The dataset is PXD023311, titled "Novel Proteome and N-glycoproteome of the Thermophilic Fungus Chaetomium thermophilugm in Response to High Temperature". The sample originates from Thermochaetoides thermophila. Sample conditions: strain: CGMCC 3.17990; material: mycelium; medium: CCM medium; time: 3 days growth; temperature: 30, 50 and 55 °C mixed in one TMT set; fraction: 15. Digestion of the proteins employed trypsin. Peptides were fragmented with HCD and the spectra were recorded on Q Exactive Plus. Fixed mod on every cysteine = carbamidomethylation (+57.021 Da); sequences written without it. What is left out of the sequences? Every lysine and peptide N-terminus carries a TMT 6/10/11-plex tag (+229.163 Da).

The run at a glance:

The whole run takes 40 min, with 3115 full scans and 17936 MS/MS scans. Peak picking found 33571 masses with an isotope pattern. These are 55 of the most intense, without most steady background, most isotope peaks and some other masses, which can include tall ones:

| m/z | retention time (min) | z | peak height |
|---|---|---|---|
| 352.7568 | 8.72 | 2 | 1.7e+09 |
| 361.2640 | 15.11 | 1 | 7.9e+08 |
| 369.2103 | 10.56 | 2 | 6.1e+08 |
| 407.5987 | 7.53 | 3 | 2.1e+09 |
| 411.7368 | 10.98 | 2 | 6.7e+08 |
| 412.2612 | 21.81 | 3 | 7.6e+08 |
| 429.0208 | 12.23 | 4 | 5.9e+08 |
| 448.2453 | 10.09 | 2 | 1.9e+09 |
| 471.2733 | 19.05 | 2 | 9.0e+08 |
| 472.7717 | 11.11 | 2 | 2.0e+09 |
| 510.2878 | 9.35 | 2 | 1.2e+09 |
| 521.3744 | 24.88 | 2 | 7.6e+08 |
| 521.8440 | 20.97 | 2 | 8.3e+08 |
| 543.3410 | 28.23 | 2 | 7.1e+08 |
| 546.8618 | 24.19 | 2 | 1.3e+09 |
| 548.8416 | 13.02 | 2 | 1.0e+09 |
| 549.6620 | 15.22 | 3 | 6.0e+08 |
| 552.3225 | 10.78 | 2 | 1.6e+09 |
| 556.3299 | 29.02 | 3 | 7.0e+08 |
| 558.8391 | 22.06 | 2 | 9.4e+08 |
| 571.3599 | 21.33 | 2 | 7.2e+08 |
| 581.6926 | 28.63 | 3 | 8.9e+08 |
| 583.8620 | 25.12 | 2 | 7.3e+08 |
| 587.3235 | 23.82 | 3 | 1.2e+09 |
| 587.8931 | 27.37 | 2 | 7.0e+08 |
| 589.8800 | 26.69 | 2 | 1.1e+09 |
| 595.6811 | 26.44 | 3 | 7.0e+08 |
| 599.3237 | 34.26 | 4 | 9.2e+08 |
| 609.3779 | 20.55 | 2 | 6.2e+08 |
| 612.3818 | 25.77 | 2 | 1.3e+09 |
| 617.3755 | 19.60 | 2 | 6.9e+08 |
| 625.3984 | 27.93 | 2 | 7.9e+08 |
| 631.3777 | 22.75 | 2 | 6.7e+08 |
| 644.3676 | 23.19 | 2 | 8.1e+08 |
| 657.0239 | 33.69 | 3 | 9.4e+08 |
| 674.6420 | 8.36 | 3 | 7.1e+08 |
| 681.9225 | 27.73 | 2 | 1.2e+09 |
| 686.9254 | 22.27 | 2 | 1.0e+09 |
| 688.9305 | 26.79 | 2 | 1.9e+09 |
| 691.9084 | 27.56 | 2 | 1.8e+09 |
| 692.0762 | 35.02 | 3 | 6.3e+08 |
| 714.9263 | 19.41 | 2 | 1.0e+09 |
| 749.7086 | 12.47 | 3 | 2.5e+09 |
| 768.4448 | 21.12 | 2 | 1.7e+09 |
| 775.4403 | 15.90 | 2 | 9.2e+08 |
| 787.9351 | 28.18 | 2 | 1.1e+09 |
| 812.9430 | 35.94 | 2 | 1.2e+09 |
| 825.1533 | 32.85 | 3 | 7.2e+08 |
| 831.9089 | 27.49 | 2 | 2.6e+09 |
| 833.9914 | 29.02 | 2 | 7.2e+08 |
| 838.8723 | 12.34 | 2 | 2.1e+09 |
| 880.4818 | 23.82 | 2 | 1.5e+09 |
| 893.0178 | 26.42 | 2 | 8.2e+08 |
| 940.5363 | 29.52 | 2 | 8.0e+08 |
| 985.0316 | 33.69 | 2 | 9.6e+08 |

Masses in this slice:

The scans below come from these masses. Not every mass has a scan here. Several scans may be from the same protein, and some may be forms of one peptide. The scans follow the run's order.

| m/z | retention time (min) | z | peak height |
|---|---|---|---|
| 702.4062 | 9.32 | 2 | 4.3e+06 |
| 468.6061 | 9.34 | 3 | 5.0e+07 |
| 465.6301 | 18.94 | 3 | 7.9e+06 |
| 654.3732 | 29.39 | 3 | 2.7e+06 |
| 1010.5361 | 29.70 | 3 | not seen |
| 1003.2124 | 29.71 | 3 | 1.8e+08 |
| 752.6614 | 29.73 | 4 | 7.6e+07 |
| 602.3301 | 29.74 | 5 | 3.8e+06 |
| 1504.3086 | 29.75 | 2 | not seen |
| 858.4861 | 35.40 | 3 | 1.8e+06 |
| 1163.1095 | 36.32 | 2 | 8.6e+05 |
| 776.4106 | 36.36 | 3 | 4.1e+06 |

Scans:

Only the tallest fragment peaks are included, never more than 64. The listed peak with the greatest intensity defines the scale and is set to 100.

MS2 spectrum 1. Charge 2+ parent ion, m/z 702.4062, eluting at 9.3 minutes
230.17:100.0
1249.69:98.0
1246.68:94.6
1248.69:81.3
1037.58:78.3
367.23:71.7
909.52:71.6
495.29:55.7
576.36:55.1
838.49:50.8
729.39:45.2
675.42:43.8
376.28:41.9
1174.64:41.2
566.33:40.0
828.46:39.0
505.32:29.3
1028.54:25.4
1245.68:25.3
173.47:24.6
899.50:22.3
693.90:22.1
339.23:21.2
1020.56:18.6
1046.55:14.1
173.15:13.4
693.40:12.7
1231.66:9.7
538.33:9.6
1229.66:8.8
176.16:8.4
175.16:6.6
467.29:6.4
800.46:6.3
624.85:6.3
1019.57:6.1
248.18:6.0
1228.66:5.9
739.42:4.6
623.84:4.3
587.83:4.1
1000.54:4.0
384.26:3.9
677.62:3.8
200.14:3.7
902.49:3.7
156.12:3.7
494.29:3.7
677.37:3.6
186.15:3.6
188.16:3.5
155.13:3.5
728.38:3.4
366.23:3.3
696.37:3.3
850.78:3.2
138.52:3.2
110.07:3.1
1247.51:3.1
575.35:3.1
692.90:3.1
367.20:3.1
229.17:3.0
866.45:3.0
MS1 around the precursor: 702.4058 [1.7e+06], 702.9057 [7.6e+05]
Candidate: HQAYVAEK
Chance of being right: 99%
Other contenders: none close
Protein: Fructose-bisphosphate aldolase (CTHT_0050360, G0SD09, Chaetomium thermophilum)
Assigned peaks: 110.07: imm H, 230.17: intact tag, 339.23: a1, 367.23: b1, 376.28: y1, 467.29: a2, 495.29: b2, 505.32: y2, 538.33: a3, 566.33: b3, 576.36: y3, 675.42: y4, 693.40: p-H2O 2+, 693.90: p-NH3 2+, 729.39: b4, 800.46: a5, 828.46: b5, 838.49: y5, 899.50: b6, 909.52: y6, 1000.54: a7, 1019.57: y7-H2O, 1020.56: y7-NH3, 1028.54: b7, 1037.58: y7

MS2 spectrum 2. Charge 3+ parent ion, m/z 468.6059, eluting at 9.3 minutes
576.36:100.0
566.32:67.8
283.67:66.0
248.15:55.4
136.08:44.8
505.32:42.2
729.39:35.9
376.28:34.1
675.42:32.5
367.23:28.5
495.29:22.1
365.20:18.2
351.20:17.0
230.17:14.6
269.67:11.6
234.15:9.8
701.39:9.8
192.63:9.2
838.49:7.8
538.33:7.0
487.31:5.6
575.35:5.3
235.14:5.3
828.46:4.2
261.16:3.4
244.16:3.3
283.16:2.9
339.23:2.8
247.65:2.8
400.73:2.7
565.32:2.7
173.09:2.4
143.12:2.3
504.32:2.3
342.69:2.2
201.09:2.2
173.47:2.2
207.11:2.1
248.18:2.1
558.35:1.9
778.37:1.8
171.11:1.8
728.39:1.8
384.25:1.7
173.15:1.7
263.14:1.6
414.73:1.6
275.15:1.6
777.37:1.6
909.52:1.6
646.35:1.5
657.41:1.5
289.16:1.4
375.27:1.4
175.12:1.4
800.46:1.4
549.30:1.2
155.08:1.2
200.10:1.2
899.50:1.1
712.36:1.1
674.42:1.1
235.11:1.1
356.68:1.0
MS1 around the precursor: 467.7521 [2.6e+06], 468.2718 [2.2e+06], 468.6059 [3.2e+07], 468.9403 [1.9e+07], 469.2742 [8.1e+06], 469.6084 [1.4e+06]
The same neutral mass as scan 1, in a different charge state and at about the same time. Shared peaks include scan 1's b5, b6, y1, y2, y3, y4, y5 and y6.
Candidate: HQAYVAEK
Chance of being right: 99%
Other contenders: none close
Protein: Fructose-bisphosphate aldolase (CTHT_0050360, G0SD09, Chaetomium thermophilum)
Assigned peaks: 136.08: imm Y, 143.12: internal-VA-CO, 171.11: internal-VA, 173.09: internal-AE-CO, 200.10: internal-QA, 201.09: internal-AE, 207.11: internal-AY-CO, 230.17: intact tag, 235.11: internal-AY, 235.14: internal-YV-CO, 244.16: y2-H2O 2+, 248.15: b2 2+, 263.14: internal-YV, 275.15: b3-NH3 2+, 283.67: b3 2+, 339.23: a1, 356.68: b4-NH3 2+, 365.20: b4 2+, 367.23: b1, 376.28: y1, 414.73: b5 2+, 487.31: y2-H2O, 495.29: b2, 505.32: y2, 538.33: a3, 549.30: b3-NH3, 558.35: y3-H2O, 566.32: b3, 576.36: y3, 657.41: y4-H2O, 675.42: y4, 701.39: a4, 712.36: b4-NH3, 729.39: b4, 800.46: a5, 828.46: b5, 838.49: y5, 899.50: b6, 909.52: y6

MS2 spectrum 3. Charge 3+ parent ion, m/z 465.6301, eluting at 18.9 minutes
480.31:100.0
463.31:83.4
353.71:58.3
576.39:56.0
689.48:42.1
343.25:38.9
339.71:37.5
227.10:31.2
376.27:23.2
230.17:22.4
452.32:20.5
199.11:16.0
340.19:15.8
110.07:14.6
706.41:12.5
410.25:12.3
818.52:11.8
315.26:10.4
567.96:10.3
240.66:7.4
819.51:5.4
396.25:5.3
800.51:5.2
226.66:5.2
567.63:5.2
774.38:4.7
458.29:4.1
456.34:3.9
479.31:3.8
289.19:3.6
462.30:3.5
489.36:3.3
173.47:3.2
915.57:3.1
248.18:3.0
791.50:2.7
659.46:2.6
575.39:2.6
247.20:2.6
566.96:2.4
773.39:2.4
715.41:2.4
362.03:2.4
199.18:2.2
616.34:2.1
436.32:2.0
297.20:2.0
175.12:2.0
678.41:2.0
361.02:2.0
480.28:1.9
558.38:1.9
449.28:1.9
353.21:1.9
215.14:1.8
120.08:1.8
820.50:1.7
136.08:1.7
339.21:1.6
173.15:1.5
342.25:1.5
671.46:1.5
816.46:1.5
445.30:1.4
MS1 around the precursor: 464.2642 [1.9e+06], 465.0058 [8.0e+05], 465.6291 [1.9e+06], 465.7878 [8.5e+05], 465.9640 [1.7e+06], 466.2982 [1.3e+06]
Candidate: LHPELLSK
Chance of being right: 99%
Other contenders: none close
Protein: Fructose-bisphosphate aldolase (CTHT_0050360, G0SD09, Chaetomium thermophilum)
Assigned peaks: 110.07: imm H, 199.11: internal-PE-CO, 227.10: internal-PE, 230.17: intact tag, 240.66: b2 2+, 289.19: b3 2+, 315.26: a1, 340.19: internal-PEL, 343.25: b1, 353.71: b4 2+, 376.27: y1, 410.25: b5 2+, 445.30: y2-H2O, 449.28: y6-H2O 2+, 452.32: a2, 458.29: y6 2+, 462.30: b2-H2O, 463.31: y2, 480.31: b2, 558.38: y3-H2O, 576.39: y3, 671.46: y4-H2O, 678.41: a4, 689.48: y4, 706.41: b4, 800.51: y5-H2O, 818.52: y5, 915.57: y6

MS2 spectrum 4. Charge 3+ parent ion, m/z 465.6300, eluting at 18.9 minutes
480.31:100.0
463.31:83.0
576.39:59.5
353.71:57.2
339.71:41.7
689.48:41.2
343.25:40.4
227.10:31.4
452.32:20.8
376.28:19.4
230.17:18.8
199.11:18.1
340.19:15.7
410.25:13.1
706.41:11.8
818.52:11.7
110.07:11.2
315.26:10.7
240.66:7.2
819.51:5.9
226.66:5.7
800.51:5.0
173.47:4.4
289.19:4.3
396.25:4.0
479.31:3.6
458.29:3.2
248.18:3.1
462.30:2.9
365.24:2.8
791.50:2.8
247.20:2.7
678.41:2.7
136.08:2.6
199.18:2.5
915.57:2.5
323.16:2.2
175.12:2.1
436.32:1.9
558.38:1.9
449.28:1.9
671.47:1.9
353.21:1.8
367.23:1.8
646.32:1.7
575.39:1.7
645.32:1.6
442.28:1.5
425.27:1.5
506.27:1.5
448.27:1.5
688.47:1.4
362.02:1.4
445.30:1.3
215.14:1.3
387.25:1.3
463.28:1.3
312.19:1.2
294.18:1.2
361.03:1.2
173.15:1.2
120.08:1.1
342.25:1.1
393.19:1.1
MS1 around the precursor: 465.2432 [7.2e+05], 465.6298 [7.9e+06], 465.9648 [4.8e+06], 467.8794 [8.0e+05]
The same precursor as scan 3 and at about the same time. The peaks in common include scan 3's b5 2+, y1, y2, y3, y4, y5, y6 and y6 2+.
Candidate: LHPELLSK
Chance of being right: 99%
Other contenders: none close
Protein: Fructose-bisphosphate aldolase (CTHT_0050360, G0SD09, Chaetomium thermophilum)
Assigned peaks: 110.07: imm H, 199.11: internal-PE-CO, 227.10: internal-PE, 230.17: intact tag, 240.66: b2 2+, 289.19: b3 2+, 315.26: a1, 340.19: internal-PEL, 343.25: b1, 353.71: b4 2+, 376.28: y1, 410.25: b5 2+, 445.30: y2-H2O, 449.28: y6-H2O 2+, 452.32: a2, 458.29: y6 2+, 462.30: b2-H2O, 463.31: y2, 480.31: b2, 558.38: y3-H2O, 576.39: y3, 671.47: y4-H2O, 678.41: a4, 689.48: y4, 706.41: b4, 800.51: y5-H2O, 818.52: y5, 915.57: y6

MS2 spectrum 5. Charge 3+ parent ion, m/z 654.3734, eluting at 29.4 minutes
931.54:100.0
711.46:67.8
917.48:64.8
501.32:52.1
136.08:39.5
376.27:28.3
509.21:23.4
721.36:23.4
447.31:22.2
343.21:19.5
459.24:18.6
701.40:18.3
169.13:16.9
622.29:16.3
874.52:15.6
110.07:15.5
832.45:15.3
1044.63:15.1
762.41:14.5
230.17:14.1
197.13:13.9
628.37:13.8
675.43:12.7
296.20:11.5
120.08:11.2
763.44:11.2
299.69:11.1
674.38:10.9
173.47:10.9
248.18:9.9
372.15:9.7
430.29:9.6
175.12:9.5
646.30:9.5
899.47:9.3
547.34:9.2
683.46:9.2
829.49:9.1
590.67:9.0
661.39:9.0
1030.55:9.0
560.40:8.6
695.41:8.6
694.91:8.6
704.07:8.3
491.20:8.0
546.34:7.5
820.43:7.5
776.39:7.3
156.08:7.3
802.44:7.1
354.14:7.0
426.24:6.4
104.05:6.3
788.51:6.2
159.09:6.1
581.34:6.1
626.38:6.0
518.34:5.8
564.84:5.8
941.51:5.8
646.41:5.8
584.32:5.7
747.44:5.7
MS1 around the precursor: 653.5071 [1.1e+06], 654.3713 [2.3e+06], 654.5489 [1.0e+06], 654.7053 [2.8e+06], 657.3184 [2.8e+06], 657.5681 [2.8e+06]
Candidate: SIAPLYGIPVVLHTDH
Chance of being right: 99%
Other contenders: none close
Protein: Fructose-bisphosphate aldolase (CTHT_0050360, G0SD09, Chaetomium thermophilum)
Assigned peaks: 110.07: imm H, 136.08: imm Y, 156.08: y1, 169.13: internal-PV-CO, 197.13: internal-PV, 230.17: intact tag, 296.20: internal-PVV, 354.14: y3-H2O, 372.15: y3, 430.29: b2, 459.24: y8 2+, 491.20: y4-H2O, 501.32: b3, 509.21: y4, 546.34: internal-PVVLH, 622.29: y5, 683.46: a5, 711.46: b5, 721.36: y6, 820.43: y7, 874.52: b6, 899.47: y8-H2O, 917.48: y8, 931.54: b7, 1044.63: b8

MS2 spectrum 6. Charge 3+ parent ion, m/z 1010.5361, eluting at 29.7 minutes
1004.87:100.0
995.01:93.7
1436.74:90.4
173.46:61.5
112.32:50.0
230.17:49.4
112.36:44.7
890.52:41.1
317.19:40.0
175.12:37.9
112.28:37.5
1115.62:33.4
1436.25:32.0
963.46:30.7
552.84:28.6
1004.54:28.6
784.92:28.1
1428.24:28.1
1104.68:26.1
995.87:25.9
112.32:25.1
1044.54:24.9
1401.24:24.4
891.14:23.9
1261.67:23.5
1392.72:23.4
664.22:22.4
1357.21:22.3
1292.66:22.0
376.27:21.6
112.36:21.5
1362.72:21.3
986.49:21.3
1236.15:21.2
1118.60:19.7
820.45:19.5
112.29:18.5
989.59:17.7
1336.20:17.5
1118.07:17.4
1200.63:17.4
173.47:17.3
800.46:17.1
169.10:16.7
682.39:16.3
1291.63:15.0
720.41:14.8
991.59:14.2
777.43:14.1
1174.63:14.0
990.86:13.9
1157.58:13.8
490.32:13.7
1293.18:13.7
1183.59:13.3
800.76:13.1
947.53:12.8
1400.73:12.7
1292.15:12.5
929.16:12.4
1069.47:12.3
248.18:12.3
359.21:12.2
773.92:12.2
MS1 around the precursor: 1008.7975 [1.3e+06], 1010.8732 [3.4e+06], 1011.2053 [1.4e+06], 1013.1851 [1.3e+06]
Candidate: none found

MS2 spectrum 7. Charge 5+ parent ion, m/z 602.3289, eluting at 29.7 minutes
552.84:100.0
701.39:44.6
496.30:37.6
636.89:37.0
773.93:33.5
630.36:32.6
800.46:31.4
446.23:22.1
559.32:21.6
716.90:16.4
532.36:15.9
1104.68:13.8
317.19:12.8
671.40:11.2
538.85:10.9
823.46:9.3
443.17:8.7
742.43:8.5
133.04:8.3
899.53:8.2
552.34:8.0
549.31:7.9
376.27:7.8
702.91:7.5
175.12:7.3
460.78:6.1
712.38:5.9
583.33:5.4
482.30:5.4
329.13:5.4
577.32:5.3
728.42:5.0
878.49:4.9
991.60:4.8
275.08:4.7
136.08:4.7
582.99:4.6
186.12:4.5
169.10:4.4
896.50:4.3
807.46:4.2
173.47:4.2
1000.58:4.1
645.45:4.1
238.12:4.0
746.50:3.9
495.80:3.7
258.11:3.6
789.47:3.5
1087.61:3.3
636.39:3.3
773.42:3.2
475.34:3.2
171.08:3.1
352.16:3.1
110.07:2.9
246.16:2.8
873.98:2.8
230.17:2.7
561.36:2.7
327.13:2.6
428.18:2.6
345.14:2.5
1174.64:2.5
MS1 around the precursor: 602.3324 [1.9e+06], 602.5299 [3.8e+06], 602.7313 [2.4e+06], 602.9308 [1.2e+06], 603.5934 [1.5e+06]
Candidate: EKGFAIPACNVTSSSTVVAALEAAR
Chance of being right: 99%
Other contenders: none close
Protein: Fructose-bisphosphate aldolase (CTHT_0050360, G0SD09, Chaetomium thermophilum)
Assigned peaks: 133.04: imm C(cam), 169.10: internal-PA, 175.12: y1, 230.17: intact tag, 246.16: y2, 275.08: internal-CN, 317.19: y3, 329.13: internal-PAC, 443.17: internal-PACN, 446.23: y4, 460.78: b4 2+, 496.30: b5 2+, 552.84: b6 2+, 559.32: y5, 630.36: y6, 636.89: b8 2+, 701.39: y7, 716.90: b9 2+, 773.93: b10 2+, 800.46: y8, 823.46: b11 2+, 873.98: b12 2+, 899.53: y9, 991.60: b5, 1000.58: y10, 1087.61: y11, 1104.68: b6, 1174.64: y12

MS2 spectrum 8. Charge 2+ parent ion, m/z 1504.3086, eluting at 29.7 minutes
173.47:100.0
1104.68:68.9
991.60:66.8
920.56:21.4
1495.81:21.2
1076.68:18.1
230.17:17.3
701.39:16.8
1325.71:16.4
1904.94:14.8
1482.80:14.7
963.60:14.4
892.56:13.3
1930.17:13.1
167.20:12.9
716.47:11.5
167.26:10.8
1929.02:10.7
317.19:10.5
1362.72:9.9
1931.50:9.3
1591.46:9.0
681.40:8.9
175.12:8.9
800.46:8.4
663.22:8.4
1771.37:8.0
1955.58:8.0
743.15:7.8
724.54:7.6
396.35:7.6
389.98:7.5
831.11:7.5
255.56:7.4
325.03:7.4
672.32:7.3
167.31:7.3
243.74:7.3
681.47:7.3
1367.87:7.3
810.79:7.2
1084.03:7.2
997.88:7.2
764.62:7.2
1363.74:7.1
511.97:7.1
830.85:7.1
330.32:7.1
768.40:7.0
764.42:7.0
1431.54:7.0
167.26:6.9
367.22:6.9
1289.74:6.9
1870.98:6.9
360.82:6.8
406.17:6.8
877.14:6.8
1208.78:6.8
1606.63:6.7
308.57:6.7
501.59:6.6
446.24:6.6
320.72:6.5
The same neutral mass as scan 7, in a different charge state and at about the same time. Recurring here: that scan's b5, b6, y1, y3, y4, y7 and y8.
Candidate: EKGFAIPACNVTSSSTVVAALEAAR
Chance of being right: 90%
Other contenders: none close
Protein: Fructose-bisphosphate aldolase (CTHT_0050360, G0SD09, Chaetomium thermophilum)
Assigned peaks: 175.12: y1, 230.17: intact tag, 317.19: y3, 446.24: y4, 701.39: y7, 716.47: b2, 800.46: y8, 892.56: a4, 920.56: b4, 963.60: a5, 991.60: b5, 1076.68: a6, 1104.68: b6, 1362.72: y14, 1495.81: p-NH3 2+

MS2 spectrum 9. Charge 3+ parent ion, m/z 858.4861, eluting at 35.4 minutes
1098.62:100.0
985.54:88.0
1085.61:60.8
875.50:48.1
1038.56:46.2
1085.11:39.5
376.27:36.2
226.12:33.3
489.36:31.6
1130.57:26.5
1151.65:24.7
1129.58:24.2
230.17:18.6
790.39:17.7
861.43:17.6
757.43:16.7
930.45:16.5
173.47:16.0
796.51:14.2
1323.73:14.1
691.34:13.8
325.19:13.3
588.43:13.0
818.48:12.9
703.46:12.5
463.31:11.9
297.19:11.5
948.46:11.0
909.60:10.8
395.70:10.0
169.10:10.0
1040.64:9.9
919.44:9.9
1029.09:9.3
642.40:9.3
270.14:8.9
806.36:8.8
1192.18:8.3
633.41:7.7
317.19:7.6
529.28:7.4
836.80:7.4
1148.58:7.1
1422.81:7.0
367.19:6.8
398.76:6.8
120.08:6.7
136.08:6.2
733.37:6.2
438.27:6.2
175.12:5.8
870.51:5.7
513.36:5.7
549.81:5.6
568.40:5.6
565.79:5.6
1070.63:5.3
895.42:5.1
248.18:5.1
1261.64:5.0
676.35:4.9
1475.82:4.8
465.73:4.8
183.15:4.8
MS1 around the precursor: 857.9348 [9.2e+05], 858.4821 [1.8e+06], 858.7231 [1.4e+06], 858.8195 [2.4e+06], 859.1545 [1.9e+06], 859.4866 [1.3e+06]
Candidate: GILEDLN[Deamidated]LPAGVIYGDDVLK
Chance of being right: 99%
Other contenders: none close
Protein: Fructose-bisphosphate aldolase (CTHT_0050360, G0SD09, Chaetomium thermophilum)
Assigned peaks: 136.08: imm Y, 169.10: internal-PA, 226.12: internal-PAG, 230.17: intact tag, 325.19: internal-PAGV, 376.27: y1, 438.27: internal-PAGVI, 489.36: y2, 513.36: b3, 588.43: y3, 642.40: b4, 703.46: y4, 757.43: b5, 818.48: y5, 870.51: b6, 875.50: y6, 985.54: b7, 1038.56: y7, 1070.63: a8, 1098.62: b8, 1151.65: y8, 1323.73: b11, 1422.81: b12, 1475.82: y12

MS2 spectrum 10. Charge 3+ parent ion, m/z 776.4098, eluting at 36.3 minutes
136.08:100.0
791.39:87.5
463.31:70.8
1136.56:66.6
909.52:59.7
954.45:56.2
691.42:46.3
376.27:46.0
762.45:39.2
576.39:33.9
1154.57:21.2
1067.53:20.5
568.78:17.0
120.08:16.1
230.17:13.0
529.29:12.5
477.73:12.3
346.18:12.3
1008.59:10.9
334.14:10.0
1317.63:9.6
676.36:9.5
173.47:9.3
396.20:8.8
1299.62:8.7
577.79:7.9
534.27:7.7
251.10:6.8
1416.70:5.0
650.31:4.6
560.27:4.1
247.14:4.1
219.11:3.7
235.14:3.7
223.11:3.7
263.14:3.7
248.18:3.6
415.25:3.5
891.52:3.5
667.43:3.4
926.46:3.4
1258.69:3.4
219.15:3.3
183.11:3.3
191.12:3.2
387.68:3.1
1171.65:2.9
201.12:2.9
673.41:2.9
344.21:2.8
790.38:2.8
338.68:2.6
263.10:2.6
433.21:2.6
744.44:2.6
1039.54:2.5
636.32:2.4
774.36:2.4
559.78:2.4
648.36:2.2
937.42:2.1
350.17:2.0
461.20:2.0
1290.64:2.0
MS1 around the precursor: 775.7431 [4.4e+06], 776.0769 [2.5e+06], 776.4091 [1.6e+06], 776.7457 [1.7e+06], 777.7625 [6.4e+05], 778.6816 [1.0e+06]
Candidate: NANFDYLSYVFADLSK via the M+2 peak
Chance of being right: 99%
Other contenders: none close
Protein: Protein HGH1 homolog (CTHT_0033160, G0S5J3, Chaetomium thermophilum)
Assigned peaks: 120.08: imm F, 136.08: imm Y, 183.11: internal-LS-H2O, 191.12: internal-FA-CO, 201.12: internal-LS, 219.11: internal-FA, 219.15: internal-VF-CO, 223.11: internal-SY-CO, 230.17: intact tag, 235.14: internal-YV-CO, 247.14: internal-VF, 251.10: internal-SY, 263.10: internal-FD, 263.14: internal-YV, 334.14: internal-FAD, 344.21: b1, 350.17: internal-SYV, 376.27: y1, 415.25: b2, 433.21: internal-VFAD, 463.31: y2, 529.29: b3, 576.39: y3, 648.36: a4, 673.41: y4-H2O, 676.36: b4, 691.42: y4, 744.44: y5-H2O, 762.45: y5, 774.36: b5-NH3, 791.39: b5, 891.52: y6-H2O, 909.52: y6, 926.46: a6, 937.42: b6-NH3, 954.45: b6, 1008.59: y7, 1039.54: a7, 1067.53: b7, 1136.56: b8-H2O, 1154.57: b8, 1171.65: y8, 1258.69: y9, 1299.62: b9-H2O, 1317.63: b9, 1416.70: b10

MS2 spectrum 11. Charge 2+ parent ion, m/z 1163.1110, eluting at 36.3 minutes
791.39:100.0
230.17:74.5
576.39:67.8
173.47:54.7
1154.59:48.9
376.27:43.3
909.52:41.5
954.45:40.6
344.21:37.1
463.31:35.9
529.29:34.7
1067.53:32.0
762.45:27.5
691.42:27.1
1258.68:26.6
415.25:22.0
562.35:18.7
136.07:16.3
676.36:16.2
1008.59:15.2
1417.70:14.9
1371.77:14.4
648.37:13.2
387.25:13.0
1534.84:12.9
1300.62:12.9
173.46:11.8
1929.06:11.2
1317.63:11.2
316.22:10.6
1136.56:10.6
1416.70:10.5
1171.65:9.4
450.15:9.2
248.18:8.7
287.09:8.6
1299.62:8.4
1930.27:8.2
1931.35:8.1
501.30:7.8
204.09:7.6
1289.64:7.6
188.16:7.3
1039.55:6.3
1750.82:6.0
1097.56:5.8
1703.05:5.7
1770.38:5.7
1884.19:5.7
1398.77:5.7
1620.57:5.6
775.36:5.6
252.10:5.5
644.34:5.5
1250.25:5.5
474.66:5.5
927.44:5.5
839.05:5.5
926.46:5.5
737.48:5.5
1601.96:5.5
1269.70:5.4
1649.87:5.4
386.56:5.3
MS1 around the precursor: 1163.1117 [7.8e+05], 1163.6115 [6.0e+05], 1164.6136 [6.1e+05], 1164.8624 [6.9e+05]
Candidate: NANFDYLSYVFADLSK
Chance of being right: 99%
Other contenders: none close
Protein: Protein HGH1 homolog (CTHT_0033160, G0S5J3, Chaetomium thermophilum)
Assigned peaks: 136.07: imm Y, 230.17: intact tag, 316.22: a1, 344.21: b1, 376.27: y1, 387.25: a2, 415.25: b2, 463.31: y2, 501.30: a3, 529.29: b3, 576.39: y3, 648.37: a4, 676.36: b4, 691.42: y4, 762.45: y5, 791.39: b5, 909.52: y6, 926.46: a6, 954.45: b6, 1008.59: y7, 1067.53: b7, 1136.56: b8-H2O, 1171.65: y8, 1258.68: y9, 1289.64: a9, 1299.62: b9-H2O, 1300.62: b9-H2O iso1, 1317.63: b9, 1371.77: y10, 1416.70: b10, 1417.70: b10 iso1, 1534.84: y11, 1649.87: y12

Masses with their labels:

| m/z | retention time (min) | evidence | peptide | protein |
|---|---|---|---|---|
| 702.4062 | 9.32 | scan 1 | HQAYVAEK | Fructose-bisphosphate aldolase (G0SD09) |
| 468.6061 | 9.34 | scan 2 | HQAYVAEK | Fructose-bisphosphate aldolase (G0SD09) |
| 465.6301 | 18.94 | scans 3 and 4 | LHPELLSK | Fructose-bisphosphate aldolase (G0SD09) |
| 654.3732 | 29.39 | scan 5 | SIAPLYGIPVVLHTDH | Fructose-bisphosphate aldolase (G0SD09) |
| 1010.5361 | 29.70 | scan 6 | unlabelled | - |
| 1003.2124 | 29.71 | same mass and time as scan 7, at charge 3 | EKGFAIPACNVTSSSTVVAALEAAR | Fructose-bisphosphate aldolase (G0SD09) |
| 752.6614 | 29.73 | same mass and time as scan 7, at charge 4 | EKGFAIPACNVTSSSTVVAALEAAR | Fructose-bisphosphate aldolase (G0SD09) |
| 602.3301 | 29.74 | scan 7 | EKGFAIPACNVTSSSTVVAALEAAR | Fructose-bisphosphate aldolase (G0SD09) |
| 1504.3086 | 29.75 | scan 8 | EKGFAIPACNVTSSSTVVAALEAAR | Fructose-bisphosphate aldolase (G0SD09) |
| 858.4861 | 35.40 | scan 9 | GILEDLN[Deamidated]LPAGVIYGDDVLK | Fructose-bisphosphate aldolase (G0SD09) |
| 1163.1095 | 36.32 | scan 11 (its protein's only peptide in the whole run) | NANFDYLSYVFADLSK | Protein HGH1 homolog (G0S5J3) (rests on one peptide) |
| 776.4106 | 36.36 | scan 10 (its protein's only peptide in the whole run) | NANFDYLSYVFADLSK via the M+2 peak | Protein HGH1 homolog (G0S5J3) (rests on one peptide) |

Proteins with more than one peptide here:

- Scans 1, 2, 3, 4, 5, 7, 8 and 9: 5 peptides of Fructose-bisphosphate aldolase (CTHT_0050360, G0SD09, Chaetomium thermophilum). These scans cover residues 2-21, 28-52, 98-113 and 219-234 of its 337 residues.